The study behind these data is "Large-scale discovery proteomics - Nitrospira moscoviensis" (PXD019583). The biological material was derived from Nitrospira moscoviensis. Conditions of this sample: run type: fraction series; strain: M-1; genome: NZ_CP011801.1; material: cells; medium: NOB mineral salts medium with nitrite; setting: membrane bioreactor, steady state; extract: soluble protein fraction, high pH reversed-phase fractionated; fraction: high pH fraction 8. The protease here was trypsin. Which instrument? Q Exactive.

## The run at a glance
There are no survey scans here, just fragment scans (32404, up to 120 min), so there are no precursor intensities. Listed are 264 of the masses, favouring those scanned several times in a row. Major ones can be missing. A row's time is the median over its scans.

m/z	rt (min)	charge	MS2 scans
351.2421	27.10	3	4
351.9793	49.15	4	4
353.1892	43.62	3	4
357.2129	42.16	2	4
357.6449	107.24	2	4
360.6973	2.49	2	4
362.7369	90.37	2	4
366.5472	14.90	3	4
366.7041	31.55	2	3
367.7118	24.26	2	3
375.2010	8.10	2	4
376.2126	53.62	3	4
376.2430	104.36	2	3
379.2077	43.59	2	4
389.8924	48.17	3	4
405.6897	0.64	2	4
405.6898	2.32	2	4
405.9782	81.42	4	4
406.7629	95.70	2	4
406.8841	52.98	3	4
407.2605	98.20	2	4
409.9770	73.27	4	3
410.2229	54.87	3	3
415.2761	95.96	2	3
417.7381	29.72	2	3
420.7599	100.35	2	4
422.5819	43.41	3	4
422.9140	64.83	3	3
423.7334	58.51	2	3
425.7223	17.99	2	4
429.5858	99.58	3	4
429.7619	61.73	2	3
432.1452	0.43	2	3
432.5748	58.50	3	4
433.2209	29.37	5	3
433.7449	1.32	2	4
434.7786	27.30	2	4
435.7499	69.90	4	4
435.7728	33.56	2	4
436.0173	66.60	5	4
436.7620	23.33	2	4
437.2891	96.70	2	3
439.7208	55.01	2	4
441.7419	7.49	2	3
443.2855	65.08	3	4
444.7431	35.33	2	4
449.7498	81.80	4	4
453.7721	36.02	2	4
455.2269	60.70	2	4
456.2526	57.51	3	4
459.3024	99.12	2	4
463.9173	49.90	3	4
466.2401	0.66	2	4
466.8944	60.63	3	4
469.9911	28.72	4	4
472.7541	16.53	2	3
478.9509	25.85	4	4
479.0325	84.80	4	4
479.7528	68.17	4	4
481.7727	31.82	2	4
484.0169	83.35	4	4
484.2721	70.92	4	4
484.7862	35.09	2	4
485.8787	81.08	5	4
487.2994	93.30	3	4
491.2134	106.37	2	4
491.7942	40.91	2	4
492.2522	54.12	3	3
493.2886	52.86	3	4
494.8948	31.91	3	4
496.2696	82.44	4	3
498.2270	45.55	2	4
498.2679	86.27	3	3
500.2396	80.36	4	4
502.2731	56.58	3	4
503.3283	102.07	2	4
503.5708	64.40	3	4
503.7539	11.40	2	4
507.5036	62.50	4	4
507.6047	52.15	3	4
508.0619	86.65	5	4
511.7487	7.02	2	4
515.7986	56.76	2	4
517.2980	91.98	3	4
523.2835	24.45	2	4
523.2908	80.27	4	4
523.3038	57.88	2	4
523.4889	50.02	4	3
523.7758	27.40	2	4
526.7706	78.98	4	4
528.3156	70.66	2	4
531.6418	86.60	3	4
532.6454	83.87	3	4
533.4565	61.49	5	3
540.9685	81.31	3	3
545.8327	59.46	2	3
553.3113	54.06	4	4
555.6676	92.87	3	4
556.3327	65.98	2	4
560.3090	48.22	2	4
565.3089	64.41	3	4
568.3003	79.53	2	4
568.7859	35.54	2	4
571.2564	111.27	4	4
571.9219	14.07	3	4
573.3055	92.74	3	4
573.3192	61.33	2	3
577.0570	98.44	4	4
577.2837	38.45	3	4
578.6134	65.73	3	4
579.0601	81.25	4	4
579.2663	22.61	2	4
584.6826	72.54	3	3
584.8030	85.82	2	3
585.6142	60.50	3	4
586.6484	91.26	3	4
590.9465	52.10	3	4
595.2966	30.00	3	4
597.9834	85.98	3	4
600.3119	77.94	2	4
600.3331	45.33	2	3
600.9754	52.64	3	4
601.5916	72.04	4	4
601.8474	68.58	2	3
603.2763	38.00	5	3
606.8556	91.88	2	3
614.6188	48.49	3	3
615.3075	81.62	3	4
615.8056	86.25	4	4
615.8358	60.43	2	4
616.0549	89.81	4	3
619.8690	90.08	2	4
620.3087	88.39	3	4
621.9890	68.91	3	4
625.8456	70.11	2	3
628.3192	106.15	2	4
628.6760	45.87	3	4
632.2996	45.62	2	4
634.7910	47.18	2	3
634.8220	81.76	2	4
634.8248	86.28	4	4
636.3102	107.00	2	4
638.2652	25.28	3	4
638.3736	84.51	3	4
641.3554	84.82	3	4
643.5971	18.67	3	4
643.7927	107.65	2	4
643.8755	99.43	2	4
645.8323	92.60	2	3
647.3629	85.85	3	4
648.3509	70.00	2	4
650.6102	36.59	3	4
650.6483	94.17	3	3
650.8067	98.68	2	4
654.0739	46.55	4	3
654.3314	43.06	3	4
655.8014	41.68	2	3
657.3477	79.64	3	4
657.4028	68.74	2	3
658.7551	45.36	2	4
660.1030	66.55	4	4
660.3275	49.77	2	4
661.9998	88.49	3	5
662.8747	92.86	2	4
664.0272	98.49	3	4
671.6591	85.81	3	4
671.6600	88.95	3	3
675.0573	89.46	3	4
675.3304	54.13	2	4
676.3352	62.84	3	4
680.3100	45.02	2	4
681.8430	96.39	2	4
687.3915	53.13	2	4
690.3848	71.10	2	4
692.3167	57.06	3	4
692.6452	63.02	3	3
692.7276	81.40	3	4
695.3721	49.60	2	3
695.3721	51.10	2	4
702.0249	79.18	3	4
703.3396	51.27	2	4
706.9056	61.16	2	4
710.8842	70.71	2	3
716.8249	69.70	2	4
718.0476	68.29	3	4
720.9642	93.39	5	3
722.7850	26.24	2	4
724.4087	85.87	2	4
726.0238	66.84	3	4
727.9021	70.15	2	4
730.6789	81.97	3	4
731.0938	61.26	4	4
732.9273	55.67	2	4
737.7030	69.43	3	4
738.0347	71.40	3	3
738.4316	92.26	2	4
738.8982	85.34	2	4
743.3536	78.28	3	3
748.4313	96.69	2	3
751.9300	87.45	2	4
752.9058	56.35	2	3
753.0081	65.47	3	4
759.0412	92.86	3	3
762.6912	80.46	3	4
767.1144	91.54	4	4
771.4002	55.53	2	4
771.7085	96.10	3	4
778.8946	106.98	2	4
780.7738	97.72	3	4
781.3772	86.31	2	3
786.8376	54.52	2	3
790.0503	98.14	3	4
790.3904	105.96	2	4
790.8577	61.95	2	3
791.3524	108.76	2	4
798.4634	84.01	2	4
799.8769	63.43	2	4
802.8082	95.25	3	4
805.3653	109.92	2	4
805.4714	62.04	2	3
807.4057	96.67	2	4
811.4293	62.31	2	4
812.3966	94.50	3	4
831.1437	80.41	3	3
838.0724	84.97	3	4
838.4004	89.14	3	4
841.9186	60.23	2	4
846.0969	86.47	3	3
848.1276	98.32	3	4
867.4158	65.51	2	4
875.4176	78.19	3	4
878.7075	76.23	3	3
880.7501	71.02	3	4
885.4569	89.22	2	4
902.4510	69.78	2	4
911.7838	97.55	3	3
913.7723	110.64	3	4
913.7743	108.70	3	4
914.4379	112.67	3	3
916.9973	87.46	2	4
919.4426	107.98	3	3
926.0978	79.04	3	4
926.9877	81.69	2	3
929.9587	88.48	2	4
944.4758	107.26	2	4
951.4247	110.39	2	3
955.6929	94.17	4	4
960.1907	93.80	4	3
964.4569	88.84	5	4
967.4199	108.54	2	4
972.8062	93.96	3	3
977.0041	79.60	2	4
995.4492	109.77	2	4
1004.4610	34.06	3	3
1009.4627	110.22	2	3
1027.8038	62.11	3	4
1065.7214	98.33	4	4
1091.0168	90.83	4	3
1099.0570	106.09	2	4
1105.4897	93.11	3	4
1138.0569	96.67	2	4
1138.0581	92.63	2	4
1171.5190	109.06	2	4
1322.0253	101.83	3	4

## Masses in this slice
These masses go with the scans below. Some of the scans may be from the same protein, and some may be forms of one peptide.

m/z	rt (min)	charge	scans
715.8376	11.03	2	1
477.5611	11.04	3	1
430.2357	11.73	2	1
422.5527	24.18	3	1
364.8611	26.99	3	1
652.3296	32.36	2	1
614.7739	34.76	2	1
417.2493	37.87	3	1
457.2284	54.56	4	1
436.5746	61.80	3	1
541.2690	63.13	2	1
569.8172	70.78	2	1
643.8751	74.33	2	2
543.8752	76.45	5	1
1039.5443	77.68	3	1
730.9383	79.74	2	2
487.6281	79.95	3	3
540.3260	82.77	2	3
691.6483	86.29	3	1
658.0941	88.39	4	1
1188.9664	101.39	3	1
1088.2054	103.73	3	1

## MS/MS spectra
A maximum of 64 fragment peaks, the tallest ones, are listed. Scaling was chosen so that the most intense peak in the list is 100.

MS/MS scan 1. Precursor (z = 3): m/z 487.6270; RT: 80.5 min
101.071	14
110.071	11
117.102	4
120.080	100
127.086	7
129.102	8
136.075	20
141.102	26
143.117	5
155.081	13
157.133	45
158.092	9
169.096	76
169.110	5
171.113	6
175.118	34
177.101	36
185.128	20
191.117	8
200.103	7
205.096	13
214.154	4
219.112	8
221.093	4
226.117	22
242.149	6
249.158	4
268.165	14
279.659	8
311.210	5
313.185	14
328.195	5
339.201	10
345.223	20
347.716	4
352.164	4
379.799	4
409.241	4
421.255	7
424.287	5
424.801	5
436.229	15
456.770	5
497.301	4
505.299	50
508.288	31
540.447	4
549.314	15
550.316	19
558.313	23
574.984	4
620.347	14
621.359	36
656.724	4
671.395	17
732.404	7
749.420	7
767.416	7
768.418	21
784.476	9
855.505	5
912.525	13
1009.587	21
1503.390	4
Assignment: ALPAVPGALLHFVR
Probability: 99%
Annotated peaks: 110.071 immonium H, 120.080 immonium F, 157.133 a2, 158.092 y1-17, 175.118 y1, 185.128 b2, 226.117 internal PGA, 242.149 internal GAL, 268.165 internal PAV, 279.659 y4^2, 339.201 internal PGAL, 421.255 y3, 456.770 y8^2, 505.299 y9^2, 558.313 y4, 671.395 y5, 784.476 y6, 855.505 y7, 912.525 y8, 1009.587 y9
Probably mixed in: GFFALFNR, charge 2, m/z 486.26; its peaks: 205.096 b2, 352.164 b3, 436.229 y3, 549.314 y4, 620.347 y5, 767.416 y6

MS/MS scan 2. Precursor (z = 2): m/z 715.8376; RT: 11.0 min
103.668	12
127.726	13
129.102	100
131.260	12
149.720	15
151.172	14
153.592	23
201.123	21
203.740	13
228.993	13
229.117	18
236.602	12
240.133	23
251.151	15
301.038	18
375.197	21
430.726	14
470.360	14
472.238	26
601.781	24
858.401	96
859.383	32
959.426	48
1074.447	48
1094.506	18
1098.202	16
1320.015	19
Assignment: VEKDTPEQEAER
Probability: 90%
Annotated peaks: 201.123 a2, 229.117 b2, 375.197 y3, 472.238 b4, 601.781 y10^2, 858.401 y7, 959.426 y8, 1074.447 y9

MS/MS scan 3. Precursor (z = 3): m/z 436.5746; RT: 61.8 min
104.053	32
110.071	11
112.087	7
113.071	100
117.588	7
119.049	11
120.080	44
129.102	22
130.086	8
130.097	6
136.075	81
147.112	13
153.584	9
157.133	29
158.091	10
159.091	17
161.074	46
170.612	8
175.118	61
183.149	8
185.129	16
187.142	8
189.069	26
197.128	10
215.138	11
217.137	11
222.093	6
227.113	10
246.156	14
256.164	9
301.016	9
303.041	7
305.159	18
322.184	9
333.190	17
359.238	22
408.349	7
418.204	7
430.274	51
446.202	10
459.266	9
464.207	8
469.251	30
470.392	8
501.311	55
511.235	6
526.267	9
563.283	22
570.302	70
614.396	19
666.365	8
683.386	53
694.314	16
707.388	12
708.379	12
Assignment: KGYDVMLAALAR
Probability: 99%
Annotated peaks: 104.053 immonium M, 112.087 immonium R-17, 136.075 immonium Y, 158.091 y1-17, 175.118 y1, 246.156 y2, 256.164 internal LAA, 359.238 y3, 430.274 y4, 446.202 b4-18, 464.207 b4, 501.311 y5, 563.283 b5, 614.396 y6, 694.314 b6

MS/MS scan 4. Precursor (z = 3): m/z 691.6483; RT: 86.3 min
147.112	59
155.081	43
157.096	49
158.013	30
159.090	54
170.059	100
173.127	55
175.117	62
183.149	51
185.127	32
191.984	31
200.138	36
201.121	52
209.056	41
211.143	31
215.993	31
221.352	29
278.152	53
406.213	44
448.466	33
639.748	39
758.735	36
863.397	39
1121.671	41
Assignment: unassigned

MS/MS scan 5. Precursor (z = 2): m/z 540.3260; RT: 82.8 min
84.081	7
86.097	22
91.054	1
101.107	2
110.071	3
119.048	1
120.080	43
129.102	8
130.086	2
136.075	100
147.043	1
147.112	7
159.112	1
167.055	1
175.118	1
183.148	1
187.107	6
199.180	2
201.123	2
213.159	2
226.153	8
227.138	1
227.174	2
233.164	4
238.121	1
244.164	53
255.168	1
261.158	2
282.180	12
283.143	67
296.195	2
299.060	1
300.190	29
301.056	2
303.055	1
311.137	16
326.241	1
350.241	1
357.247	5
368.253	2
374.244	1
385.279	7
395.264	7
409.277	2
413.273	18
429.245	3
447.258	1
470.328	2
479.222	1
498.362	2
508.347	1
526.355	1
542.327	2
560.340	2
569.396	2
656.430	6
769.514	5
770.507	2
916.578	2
Assignment: YFLSVLIPK
Probability: 99%
Annotated peaks: 84.081 immonium K-17, 86.097 immonium L/I, 101.107 immonium K, 120.080 immonium F, 129.102 y1-18, 130.086 y1-17, 136.075 immonium Y, 147.112 y1, 159.112 internal SV-28, 187.107 internal SV, 199.180 internal LI-28, 201.123 internal LS, 213.159 internal VL, 226.153 y2-18, 227.138 y2-17, 227.174 internal LI, 233.164 internal FL-28, 244.164 y2, 261.158 internal FL, 282.180 internal LSV-18, 283.143 a2, 300.190 internal LSV, 311.137 b2, 326.241 internal VLI, 357.247 y3, 413.273 internal LSVL, 447.258 internal FLSV, 470.328 y4, 569.396 y5, 656.430 y6, 769.514 y7, 916.578 y8

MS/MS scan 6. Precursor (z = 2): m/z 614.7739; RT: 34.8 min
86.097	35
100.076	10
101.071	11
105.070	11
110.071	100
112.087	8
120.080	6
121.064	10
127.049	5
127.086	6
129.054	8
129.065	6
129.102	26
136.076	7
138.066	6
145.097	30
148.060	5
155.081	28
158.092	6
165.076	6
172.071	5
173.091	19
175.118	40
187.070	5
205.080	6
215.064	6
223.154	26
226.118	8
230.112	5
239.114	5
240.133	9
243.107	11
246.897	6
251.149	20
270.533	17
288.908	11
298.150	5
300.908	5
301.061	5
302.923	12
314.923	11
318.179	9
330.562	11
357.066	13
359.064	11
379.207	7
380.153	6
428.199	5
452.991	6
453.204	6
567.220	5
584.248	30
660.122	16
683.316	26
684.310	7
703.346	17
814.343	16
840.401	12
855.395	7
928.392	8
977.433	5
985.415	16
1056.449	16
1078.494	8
Assignment: ATAGNMVMYDR
Probability: 99%
Annotated peaks: 112.087 immonium R-17, 136.076 immonium Y, 145.097 a2, 155.081 b2-18, 158.092 y1-17, 173.091 b2, 175.118 y1, 226.118 b3-18, 230.112 internal TAG, 243.107 internal AGN, 453.204 y3, 567.220 y4-17, 584.248 y4, 683.316 y5, 814.343 y6, 928.392 y7, 985.415 y8, 1056.449 y9

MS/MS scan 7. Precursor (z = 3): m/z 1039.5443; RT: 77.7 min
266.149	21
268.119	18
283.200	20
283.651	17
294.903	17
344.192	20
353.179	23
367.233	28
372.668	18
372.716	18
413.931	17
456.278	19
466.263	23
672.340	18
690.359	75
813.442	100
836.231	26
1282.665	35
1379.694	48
Assignment: ELGLAPLPAVTTTESPASPPATEAPPSAVQSK isolated at M+2
Probability: 60%
Annotated peaks: 266.149 internal PPA, 344.192 y3-18, 353.179 internal PASP, 466.263 b5-18, 690.359 y14^2, 813.442 y8, 1282.665 y13, 1379.694 y14

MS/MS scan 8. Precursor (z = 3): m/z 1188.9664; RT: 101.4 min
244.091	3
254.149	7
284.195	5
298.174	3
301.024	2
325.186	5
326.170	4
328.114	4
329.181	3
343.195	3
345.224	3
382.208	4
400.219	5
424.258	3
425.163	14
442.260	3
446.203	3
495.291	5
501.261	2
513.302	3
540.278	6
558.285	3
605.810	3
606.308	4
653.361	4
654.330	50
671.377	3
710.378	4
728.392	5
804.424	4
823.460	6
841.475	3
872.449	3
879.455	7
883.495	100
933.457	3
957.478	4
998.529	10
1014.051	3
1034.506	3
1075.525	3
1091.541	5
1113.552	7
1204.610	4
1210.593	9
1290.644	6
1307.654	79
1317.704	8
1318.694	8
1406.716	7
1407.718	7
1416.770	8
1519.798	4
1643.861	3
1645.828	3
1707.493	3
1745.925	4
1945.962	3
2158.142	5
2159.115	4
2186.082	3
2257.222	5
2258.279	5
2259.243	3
Assignment: AVIGTATGGLPEVIVHEETGLLVPPDDPGALAEAVR isolated at M+1
Probability: 90%
Annotated peaks: 284.195 b3, 325.186 internal GGLP, 326.170 internal PEV, 328.114 internal PDD, 329.181 internal TGGL, 343.195 internal IGTA, 345.224 y3, 424.258 b5-18, 425.163 internal PPDD, 442.260 b5, 495.291 b6-18, 513.302 b6, 605.810 y12^2, 606.308 y12^2 M+1, 653.361 b8-18, 654.330 y13^2, 671.377 b8, 710.378 b9-18, 728.392 b9, 823.460 b10-18, 841.475 b10, 883.495 y9, 957.478 b20-18^2, 998.529 y10, 1014.051 b21-18^2, 1113.552 y11, 1210.593 y12, 1290.644 y13-17, 1307.654 y13, 1406.716 y14, 1407.718 y14 M+1, 1519.798 y15, 1645.828 b34^2, 2158.142 b22, 2186.082 y21, 2257.222 b23

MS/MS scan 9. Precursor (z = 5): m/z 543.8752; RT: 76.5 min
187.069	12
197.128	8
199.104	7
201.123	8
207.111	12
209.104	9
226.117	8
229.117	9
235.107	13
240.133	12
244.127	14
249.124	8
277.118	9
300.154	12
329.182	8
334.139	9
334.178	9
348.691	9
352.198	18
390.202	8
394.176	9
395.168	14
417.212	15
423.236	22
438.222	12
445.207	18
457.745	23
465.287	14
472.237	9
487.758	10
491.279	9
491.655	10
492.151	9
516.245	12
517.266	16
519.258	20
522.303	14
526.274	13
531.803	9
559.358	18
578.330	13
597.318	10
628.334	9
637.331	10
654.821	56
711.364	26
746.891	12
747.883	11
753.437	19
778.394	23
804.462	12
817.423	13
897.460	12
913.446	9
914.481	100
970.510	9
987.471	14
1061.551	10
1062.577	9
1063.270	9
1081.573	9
Assignment: EGLYAVEKDFAALDAAHPTGHVTFR
Probability: 99%
Annotated peaks: 187.069 b2, 201.123 internal VT, 207.111 internal YA-28, 209.104 internal AH, 229.117 internal VE, 235.107 internal YA, 244.127 internal KD, 249.124 internal TF, 300.154 b3, 334.139 internal DFA, 395.168 internal DAAH, 423.236 y3, 445.207 b4-18, 457.745 y8^2, 472.237 internal VEKD, 516.245 b5-18, 517.266 y9-18^2, 522.303 y4, 526.274 y9^2, 597.318 y11^2, 654.821 y12^2, 711.364 y13^2, 746.891 y14^2, 817.423 y7, 897.460 y8-17, 913.446 y17^2, 914.481 y8, 987.471 b9-18
Probably mixed in: LTHIPEIVEYNIGHSIIAR, charge 4, m/z 544.55; its peaks: 352.198 b3, 559.358 y5, 753.437 y7, 804.462 b7

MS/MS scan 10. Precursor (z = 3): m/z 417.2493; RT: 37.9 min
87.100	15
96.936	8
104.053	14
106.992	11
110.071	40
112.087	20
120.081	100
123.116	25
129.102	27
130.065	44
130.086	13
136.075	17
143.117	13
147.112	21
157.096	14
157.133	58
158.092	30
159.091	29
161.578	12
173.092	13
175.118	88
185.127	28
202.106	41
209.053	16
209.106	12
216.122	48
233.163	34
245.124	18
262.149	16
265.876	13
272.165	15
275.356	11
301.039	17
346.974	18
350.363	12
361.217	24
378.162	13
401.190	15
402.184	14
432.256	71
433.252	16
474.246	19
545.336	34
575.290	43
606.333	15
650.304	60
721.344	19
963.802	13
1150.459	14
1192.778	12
Assignment: LNHAGLVLAVSR
Probability: 99%
Annotated peaks: 110.071 immonium H, 112.087 immonium R-17, 158.092 y1-17, 175.118 y1, 245.124 y2-17, 262.149 y2, 361.217 y3, 432.256 y4, 545.336 y5, 606.333 b6

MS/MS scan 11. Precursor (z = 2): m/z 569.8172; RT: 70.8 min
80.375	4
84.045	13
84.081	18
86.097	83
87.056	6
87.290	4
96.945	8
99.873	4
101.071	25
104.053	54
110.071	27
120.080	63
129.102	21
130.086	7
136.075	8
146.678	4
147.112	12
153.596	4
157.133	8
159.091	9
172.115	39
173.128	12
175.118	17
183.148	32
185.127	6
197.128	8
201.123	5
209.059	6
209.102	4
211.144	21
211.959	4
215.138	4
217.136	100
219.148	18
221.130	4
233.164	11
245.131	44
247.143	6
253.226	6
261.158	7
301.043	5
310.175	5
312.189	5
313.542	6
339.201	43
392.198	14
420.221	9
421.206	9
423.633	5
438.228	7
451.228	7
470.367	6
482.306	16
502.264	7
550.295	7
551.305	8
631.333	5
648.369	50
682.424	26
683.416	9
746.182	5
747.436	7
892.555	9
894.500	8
Assignment: MLFVPLQYK
Probability: 99%
Annotated peaks: 84.045 immonium Q-17, 84.081 immonium K-17, 86.097 immonium L/I, 101.071 immonium Q, 104.053 immonium M, 120.080 immonium F, 129.102 y1-18, 130.086 y1-17, 136.075 immonium Y, 147.112 y1, 183.148 internal PL-28, 197.128 internal VP, 211.144 internal PL, 217.136 a2, 219.148 internal FV-28, 233.164 internal LF-28, 245.131 b2, 247.143 internal FV, 261.158 internal LF, 310.175 y2, 339.201 internal PLQ, 392.198 b3, 420.221 y3-18, 421.206 y3-17, 438.228 y3, 502.264 internal PLQY, 648.369 y5, 747.436 y6, 894.500 y7

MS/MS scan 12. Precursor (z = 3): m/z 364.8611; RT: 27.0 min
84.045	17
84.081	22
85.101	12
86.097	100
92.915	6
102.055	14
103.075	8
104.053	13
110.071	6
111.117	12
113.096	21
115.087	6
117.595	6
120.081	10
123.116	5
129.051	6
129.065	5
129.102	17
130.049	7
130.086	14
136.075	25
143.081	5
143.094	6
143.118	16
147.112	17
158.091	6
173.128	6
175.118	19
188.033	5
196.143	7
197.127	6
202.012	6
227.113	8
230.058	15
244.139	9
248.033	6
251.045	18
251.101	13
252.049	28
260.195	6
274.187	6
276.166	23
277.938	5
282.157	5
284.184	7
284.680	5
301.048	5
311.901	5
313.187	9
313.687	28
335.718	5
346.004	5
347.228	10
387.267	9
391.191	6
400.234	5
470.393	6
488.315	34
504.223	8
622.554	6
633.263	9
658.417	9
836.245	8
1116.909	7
Assignment: SRMEELSLK
Probability: 99%
Annotated peaks: 84.045 immonium E-18, 84.081 immonium K-17, 86.097 immonium L/I, 102.055 immonium E, 104.053 immonium M, 129.102 y1-18, 130.086 y1-17, 147.112 y1, 227.113 b2-17, 244.139 b2, 260.195 y2, 347.228 y3, 504.223 b4, 633.263 b5

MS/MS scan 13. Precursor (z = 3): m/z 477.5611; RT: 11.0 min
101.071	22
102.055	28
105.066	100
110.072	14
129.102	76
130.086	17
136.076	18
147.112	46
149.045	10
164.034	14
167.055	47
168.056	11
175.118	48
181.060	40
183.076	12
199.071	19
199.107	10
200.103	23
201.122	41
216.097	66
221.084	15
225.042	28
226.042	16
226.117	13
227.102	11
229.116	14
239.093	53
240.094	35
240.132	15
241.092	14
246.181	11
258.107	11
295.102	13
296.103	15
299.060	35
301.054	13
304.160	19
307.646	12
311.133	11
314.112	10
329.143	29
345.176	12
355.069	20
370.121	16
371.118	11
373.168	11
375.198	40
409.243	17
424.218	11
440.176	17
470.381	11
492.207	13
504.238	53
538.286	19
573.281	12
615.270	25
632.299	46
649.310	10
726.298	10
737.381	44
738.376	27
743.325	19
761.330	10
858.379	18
Assignment: VEKDTPEQEAER
Probability: 99%
Annotated peaks: 101.071 immonium Q, 102.055 immonium E, 175.118 y1, 201.122 a2, 229.116 b2, 304.160 y2, 307.646 y5-18^2, 311.133 internal QEA-18, 329.143 internal QEA, 345.176 internal KDT, 373.168 internal EKD, 375.198 y3, 504.238 y4, 573.281 b5, 615.270 y5-17, 632.299 y5, 743.325 y6-18, 761.330 y6, 858.379 y7

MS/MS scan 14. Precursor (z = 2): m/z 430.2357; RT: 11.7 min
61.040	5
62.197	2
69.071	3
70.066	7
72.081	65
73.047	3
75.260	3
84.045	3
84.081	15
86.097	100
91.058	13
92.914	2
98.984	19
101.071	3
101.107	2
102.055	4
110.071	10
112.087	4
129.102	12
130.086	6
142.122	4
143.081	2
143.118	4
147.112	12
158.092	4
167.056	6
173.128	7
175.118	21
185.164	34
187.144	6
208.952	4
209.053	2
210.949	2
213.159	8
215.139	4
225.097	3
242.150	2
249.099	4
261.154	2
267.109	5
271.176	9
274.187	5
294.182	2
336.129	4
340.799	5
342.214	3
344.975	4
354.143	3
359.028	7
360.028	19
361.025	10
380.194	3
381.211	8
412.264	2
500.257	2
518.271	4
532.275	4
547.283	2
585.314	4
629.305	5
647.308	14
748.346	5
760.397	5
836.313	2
Assignment: VLEHSFK
Probability: 99%
Annotated peaks: 72.081 immonium V, 84.045 immonium E-18, 84.081 immonium K-17, 86.097 immonium L/I, 101.107 immonium K, 102.055 immonium E, 110.071 immonium H, 129.102 y1-18, 130.086 y1-17, 147.112 y1, 185.164 a2, 213.159 b2, 225.097 internal HS, 249.099 internal EH-18, 267.109 internal EH, 294.182 y2, 336.129 internal EHS-18, 354.143 internal EHS, 380.194 internal LEH, 381.211 y3, 500.257 y4-18, 518.271 y4, 629.305 y5-18, 647.308 y5, 760.397 y6

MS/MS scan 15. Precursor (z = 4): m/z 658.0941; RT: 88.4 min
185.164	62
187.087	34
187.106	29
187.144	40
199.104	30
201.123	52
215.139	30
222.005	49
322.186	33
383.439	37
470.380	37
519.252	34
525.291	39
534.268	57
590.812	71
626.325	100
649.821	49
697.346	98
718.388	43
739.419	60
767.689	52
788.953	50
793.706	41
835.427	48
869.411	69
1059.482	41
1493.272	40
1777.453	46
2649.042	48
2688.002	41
Assignment: VLEIDRHSVMAIAGVPATAYEMVR isolated at M+1
Probability: 90%
Annotated peaks: 185.164 a2, 519.252 y9^2, 525.291 b9^2, 534.268 y4, 590.812 b10^2, 626.325 b11^2, 697.346 y5, 718.388 b13^2, 869.411 y7

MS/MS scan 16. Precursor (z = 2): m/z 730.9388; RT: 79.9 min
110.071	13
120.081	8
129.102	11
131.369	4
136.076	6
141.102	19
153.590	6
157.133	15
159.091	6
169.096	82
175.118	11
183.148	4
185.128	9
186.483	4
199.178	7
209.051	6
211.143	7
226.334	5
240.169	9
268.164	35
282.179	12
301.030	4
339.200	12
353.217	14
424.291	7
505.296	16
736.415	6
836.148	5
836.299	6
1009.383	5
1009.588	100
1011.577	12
Same neutral mass as scan 1, at another charge. Shared peaks include scan 1's b2, y1, y9 and y9^2.
Assignment: ALPAVPGALLHFVR
Probability: 90%
Annotated peaks: 110.071 immonium H, 120.081 immonium F, 141.102 internal PA-28, 157.133 a2, 169.096 internal PA, 175.118 y1, 183.148 internal LP-28, 185.128 b2, 211.143 internal LP, 268.164 internal PAV, 282.179 b3, 339.200 internal PGAL, 353.217 b4, 505.296 y9^2, 1009.588 y9

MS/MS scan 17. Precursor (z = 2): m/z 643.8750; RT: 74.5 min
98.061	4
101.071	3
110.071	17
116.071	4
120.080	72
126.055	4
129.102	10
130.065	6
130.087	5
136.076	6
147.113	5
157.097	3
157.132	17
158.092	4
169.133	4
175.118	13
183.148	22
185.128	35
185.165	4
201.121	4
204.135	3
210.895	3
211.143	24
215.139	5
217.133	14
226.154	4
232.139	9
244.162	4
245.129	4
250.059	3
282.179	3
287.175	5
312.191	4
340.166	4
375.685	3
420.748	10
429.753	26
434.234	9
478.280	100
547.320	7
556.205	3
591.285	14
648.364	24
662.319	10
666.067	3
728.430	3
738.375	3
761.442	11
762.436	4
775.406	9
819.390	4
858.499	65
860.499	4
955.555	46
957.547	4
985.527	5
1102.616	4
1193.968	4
Assignment: IAFPPLTLTSAR
Probability: 99%
Annotated peaks: 120.080 immonium F, 157.132 a2, 158.092 y1-17, 175.118 y1, 183.148 internal PL-28, 185.128 b2, 211.143 internal PL, 215.139 internal LT, 217.133 internal FP-28, 245.129 internal FP, 312.191 internal PLT, 420.748 y8-18^2, 429.753 y8^2, 434.234 y4, 478.280 y9^2, 547.320 y5, 648.364 y6, 761.442 y7, 858.499 y8, 955.555 y9, 1102.616 y10

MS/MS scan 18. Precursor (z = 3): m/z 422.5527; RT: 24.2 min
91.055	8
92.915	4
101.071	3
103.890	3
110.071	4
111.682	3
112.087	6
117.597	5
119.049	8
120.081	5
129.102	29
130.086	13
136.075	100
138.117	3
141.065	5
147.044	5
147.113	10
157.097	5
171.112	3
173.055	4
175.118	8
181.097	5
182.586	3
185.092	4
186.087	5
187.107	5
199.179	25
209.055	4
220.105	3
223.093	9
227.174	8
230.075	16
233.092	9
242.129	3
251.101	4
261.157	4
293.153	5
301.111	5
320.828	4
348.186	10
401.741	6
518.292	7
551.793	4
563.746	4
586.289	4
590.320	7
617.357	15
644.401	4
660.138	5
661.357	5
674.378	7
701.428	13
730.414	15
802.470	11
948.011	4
Assignment: YDGGATGVRLEK
Probability: 90%
Annotated peaks: 112.087 immonium R-17, 129.102 y1-18, 130.086 y1-17, 136.075 immonium Y, 147.113 y1, 186.087 internal GGA, 230.075 internal DGG, 251.101 a2, 301.111 internal DGGA, 401.741 y7^2, 551.793 y11^2, 644.401 y5, 701.428 y6, 802.470 y7

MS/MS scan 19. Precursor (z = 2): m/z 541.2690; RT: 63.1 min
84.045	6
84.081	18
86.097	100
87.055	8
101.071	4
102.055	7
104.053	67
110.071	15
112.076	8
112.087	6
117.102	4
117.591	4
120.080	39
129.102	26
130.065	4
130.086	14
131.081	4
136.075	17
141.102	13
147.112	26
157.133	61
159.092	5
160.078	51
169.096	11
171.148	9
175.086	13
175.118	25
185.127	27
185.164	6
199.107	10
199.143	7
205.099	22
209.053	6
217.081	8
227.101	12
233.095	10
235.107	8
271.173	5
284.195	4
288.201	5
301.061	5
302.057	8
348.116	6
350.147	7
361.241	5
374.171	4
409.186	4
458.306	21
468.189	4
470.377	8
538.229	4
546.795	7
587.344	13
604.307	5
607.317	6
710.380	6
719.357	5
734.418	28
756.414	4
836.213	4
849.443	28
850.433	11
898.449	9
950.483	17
Assignment: MTDFEGLIR
Probability: 99%
Annotated peaks: 84.045 immonium E-18, 86.097 immonium L/I, 102.055 immonium E, 104.053 immonium M, 112.087 immonium R-17, 120.080 immonium F, 175.118 y1, 205.099 a2, 217.081 internal TD, 233.095 b2, 271.173 y2-17, 284.195 internal GLI, 288.201 y2, 348.116 b3, 458.306 y4, 587.344 y5, 734.418 y6, 849.443 y7, 950.483 y8

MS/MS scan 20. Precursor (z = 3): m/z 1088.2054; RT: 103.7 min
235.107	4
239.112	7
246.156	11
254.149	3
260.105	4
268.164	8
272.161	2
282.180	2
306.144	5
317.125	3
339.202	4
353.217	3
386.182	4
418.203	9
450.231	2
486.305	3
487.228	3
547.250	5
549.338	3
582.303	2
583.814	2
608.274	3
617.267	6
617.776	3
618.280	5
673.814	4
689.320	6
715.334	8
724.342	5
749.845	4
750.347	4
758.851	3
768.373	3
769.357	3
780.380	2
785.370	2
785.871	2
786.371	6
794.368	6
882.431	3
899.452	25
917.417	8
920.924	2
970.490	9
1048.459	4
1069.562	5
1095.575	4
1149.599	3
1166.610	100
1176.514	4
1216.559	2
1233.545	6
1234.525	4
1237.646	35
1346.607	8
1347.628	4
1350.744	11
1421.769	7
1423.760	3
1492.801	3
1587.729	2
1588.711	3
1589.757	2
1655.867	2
Assignment: THFTIDAMMQGLTSAYAAIAPVAPIAAEGDRA isolated at M+2
Probability: 99%
Annotated peaks: 235.107 internal AY, 239.112 b2, 246.156 y2, 254.149 internal GLT-18, 260.105 internal MQ, 268.164 internal APV, 272.161 internal GLT, 282.180 internal IAP, 306.144 internal AYA, 317.125 internal MQG, 339.202 internal APVA, 353.217 internal AIAP, 386.182 b3, 418.203 y4, 450.231 y9^2, 487.228 b4, 547.250 y5, 549.338 internal PVAPIA, 582.303 b5-18, 583.814 y12^2, 608.274 b11-18^2, 617.267 b11^2, 618.280 y6, 673.814 b12^2, 689.320 y7, 715.334 b6, 724.342 b13^2, 758.851 b14-18^2, 768.373 b7-18, 785.370 y8-17, 786.371 b7, 794.368 b15-18^2, 882.431 y9-17, 899.452 y9, 917.417 b8, 970.490 y10, 1048.459 b9, 1069.562 y11, 1149.599 y12-17, 1166.610 y12, 1176.514 b10, 1233.545 b11, 1237.646 y13, 1346.607 b12, 1350.744 y14, 1421.769 y15, 1492.801 y16, 1587.729 b15-18, 1588.711 b15-17, 1655.867 y17

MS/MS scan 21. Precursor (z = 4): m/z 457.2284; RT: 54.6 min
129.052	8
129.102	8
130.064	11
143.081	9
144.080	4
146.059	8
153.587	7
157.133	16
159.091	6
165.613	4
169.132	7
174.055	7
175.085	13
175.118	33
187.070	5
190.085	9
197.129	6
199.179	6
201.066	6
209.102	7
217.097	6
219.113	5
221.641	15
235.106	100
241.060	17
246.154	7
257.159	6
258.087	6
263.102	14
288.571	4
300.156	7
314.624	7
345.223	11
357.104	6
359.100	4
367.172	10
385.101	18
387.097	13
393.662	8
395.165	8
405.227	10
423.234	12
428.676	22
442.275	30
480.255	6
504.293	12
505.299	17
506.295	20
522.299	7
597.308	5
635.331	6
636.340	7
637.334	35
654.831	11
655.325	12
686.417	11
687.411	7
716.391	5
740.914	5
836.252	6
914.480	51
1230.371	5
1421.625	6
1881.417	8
Compared with scan 9, this peptide measures about 889.46 Da lighter. Shared peaks include that scan's y3, y4, y8, y11^2 and y12^2.
Assignment: DFAALDAAHPTGHVTFR
Probability: 99%
Annotated peaks: 175.118 y1, 235.106 a2, 263.102 b2, 300.156 internal ALD, 395.165 internal DAAH, 405.227 y3-18, 423.234 y3, 504.293 y4-18, 522.299 y4, 597.308 y11^2, 654.831 y12^2, 716.391 y6, 914.480 y8

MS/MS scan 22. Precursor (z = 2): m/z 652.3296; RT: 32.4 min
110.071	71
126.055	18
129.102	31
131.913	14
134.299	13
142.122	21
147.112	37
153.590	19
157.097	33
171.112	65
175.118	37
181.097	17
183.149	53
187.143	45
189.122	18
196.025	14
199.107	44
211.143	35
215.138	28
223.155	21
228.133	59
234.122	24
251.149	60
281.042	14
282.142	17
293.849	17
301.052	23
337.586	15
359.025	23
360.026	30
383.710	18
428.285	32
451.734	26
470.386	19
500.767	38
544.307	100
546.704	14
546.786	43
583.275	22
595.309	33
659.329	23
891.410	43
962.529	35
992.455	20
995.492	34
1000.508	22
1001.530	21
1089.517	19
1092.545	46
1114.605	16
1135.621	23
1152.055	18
Assignment: ITPTTMDPTQAK
Probability: 99%
Annotated peaks: 129.102 y1-18, 147.112 y1, 187.143 a2, 215.138 b2, 544.307 y5, 659.329 y6, 891.410 y8, 992.455 y9, 1089.517 y10

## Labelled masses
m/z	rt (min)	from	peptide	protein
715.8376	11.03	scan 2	VEKDTPEQEAER	oxaA
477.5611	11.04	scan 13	VEKDTPEQEAER	oxaA
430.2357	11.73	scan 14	VLEHSFK	Putative Proteasome, beta subunit (A0A0K2G8F0)
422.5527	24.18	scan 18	YDGGATGVRLEK	oxaA
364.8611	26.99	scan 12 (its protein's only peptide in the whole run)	SRMEELSLK	Putative DNA recombination protein RmuC (A0A0K2G795) (rests on one peptide)
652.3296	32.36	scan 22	ITPTTMDPTQAK	oxaA
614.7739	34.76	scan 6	ATAGNMVMYDR	Putative Proteasome, beta subunit (A0A0K2G8F0)
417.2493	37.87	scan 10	LNHAGLVLAVSR	Putative Glycosyl transferase group 1 (A0A0K2GG46)
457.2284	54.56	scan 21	DFAALDAAHPTGHVTFR	oxaA
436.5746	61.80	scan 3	KGYDVMLAALAR	Putative Glycosyl transferase group 1 (A0A0K2GG46)
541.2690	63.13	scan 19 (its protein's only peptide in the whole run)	MTDFEGLIR	Nucleotidyltransferase (A0A0K2GDB0) (rests on one peptide)
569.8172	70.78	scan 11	MLFVPLQYK	oxaA
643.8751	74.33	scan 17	IAFPPLTLTSAR	Bifunctional deaminase-reductase domain protein (A0A0K2G8S9)
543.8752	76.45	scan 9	EGLYAVEKDFAALDAAHPTGHVTFR	oxaA
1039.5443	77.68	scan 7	ELGLAPLPAVTTTESPASPPATEAPPSAVQSK isolated at M+2 (uncertain)	oxaA, if the peptide is right
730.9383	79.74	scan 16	ALPAVPGALLHFVR	Bifunctional deaminase-reductase domain protein (A0A0K2G8S9)
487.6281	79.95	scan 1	ALPAVPGALLHFVR	Bifunctional deaminase-reductase domain protein (A0A0K2G8S9)
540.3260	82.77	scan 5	YFLSVLIPK	oxaA
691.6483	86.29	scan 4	no label	-
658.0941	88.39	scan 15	VLEIDRHSVMAIAGVPATAYEMVR isolated at M+1	Putative Proteasome, beta subunit (A0A0K2G8F0)
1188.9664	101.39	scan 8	AVIGTATGGLPEVIVHEETGLLVPPDDPGALAEAVR isolated at M+1	Putative Glycosyl transferase group 1 (A0A0K2GG46)
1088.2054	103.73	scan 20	THFTIDAMMQGLTSAYAAIAPVAPIAAEGDRA isolated at M+2	Putative Glycosyl transferase group 1 (A0A0K2GG46)

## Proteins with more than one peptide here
- Scans 1, 16 and 17: 2 peptides of Bifunctional deaminase-reductase domain protein (NITMOv2_0929, A0A0K2G8S9). These scans cover residues 83-96 and 156-167 of its 186 residues.
- Scans 2, 5, 9, 11, 13, 18, 21 and 22: 7 peptides of Membrane protein insertase YidC (oxaA, A0A0K2G780). These scans cover residues 154-190, 245-256, 269-277, 379-387 and 493-504 of its 563 residues. Scan 7 may belong here too.
- Scans 3, 8, 10 and 20: 4 peptides of Putative Glycosyl transferase group 1 (NITMOv2_3514, A0A0K2GG46). These scans cover residues 137-148, 208-219, 297-332 and 354-385 of its 385 residues.
- Scans 6, 14 and 15: 3 peptides of Putative Proteasome, beta subunit (NITMOv2_0803, A0A0K2G8F0). These scans cover residues 53-63 and 67-97 of its 257 residues.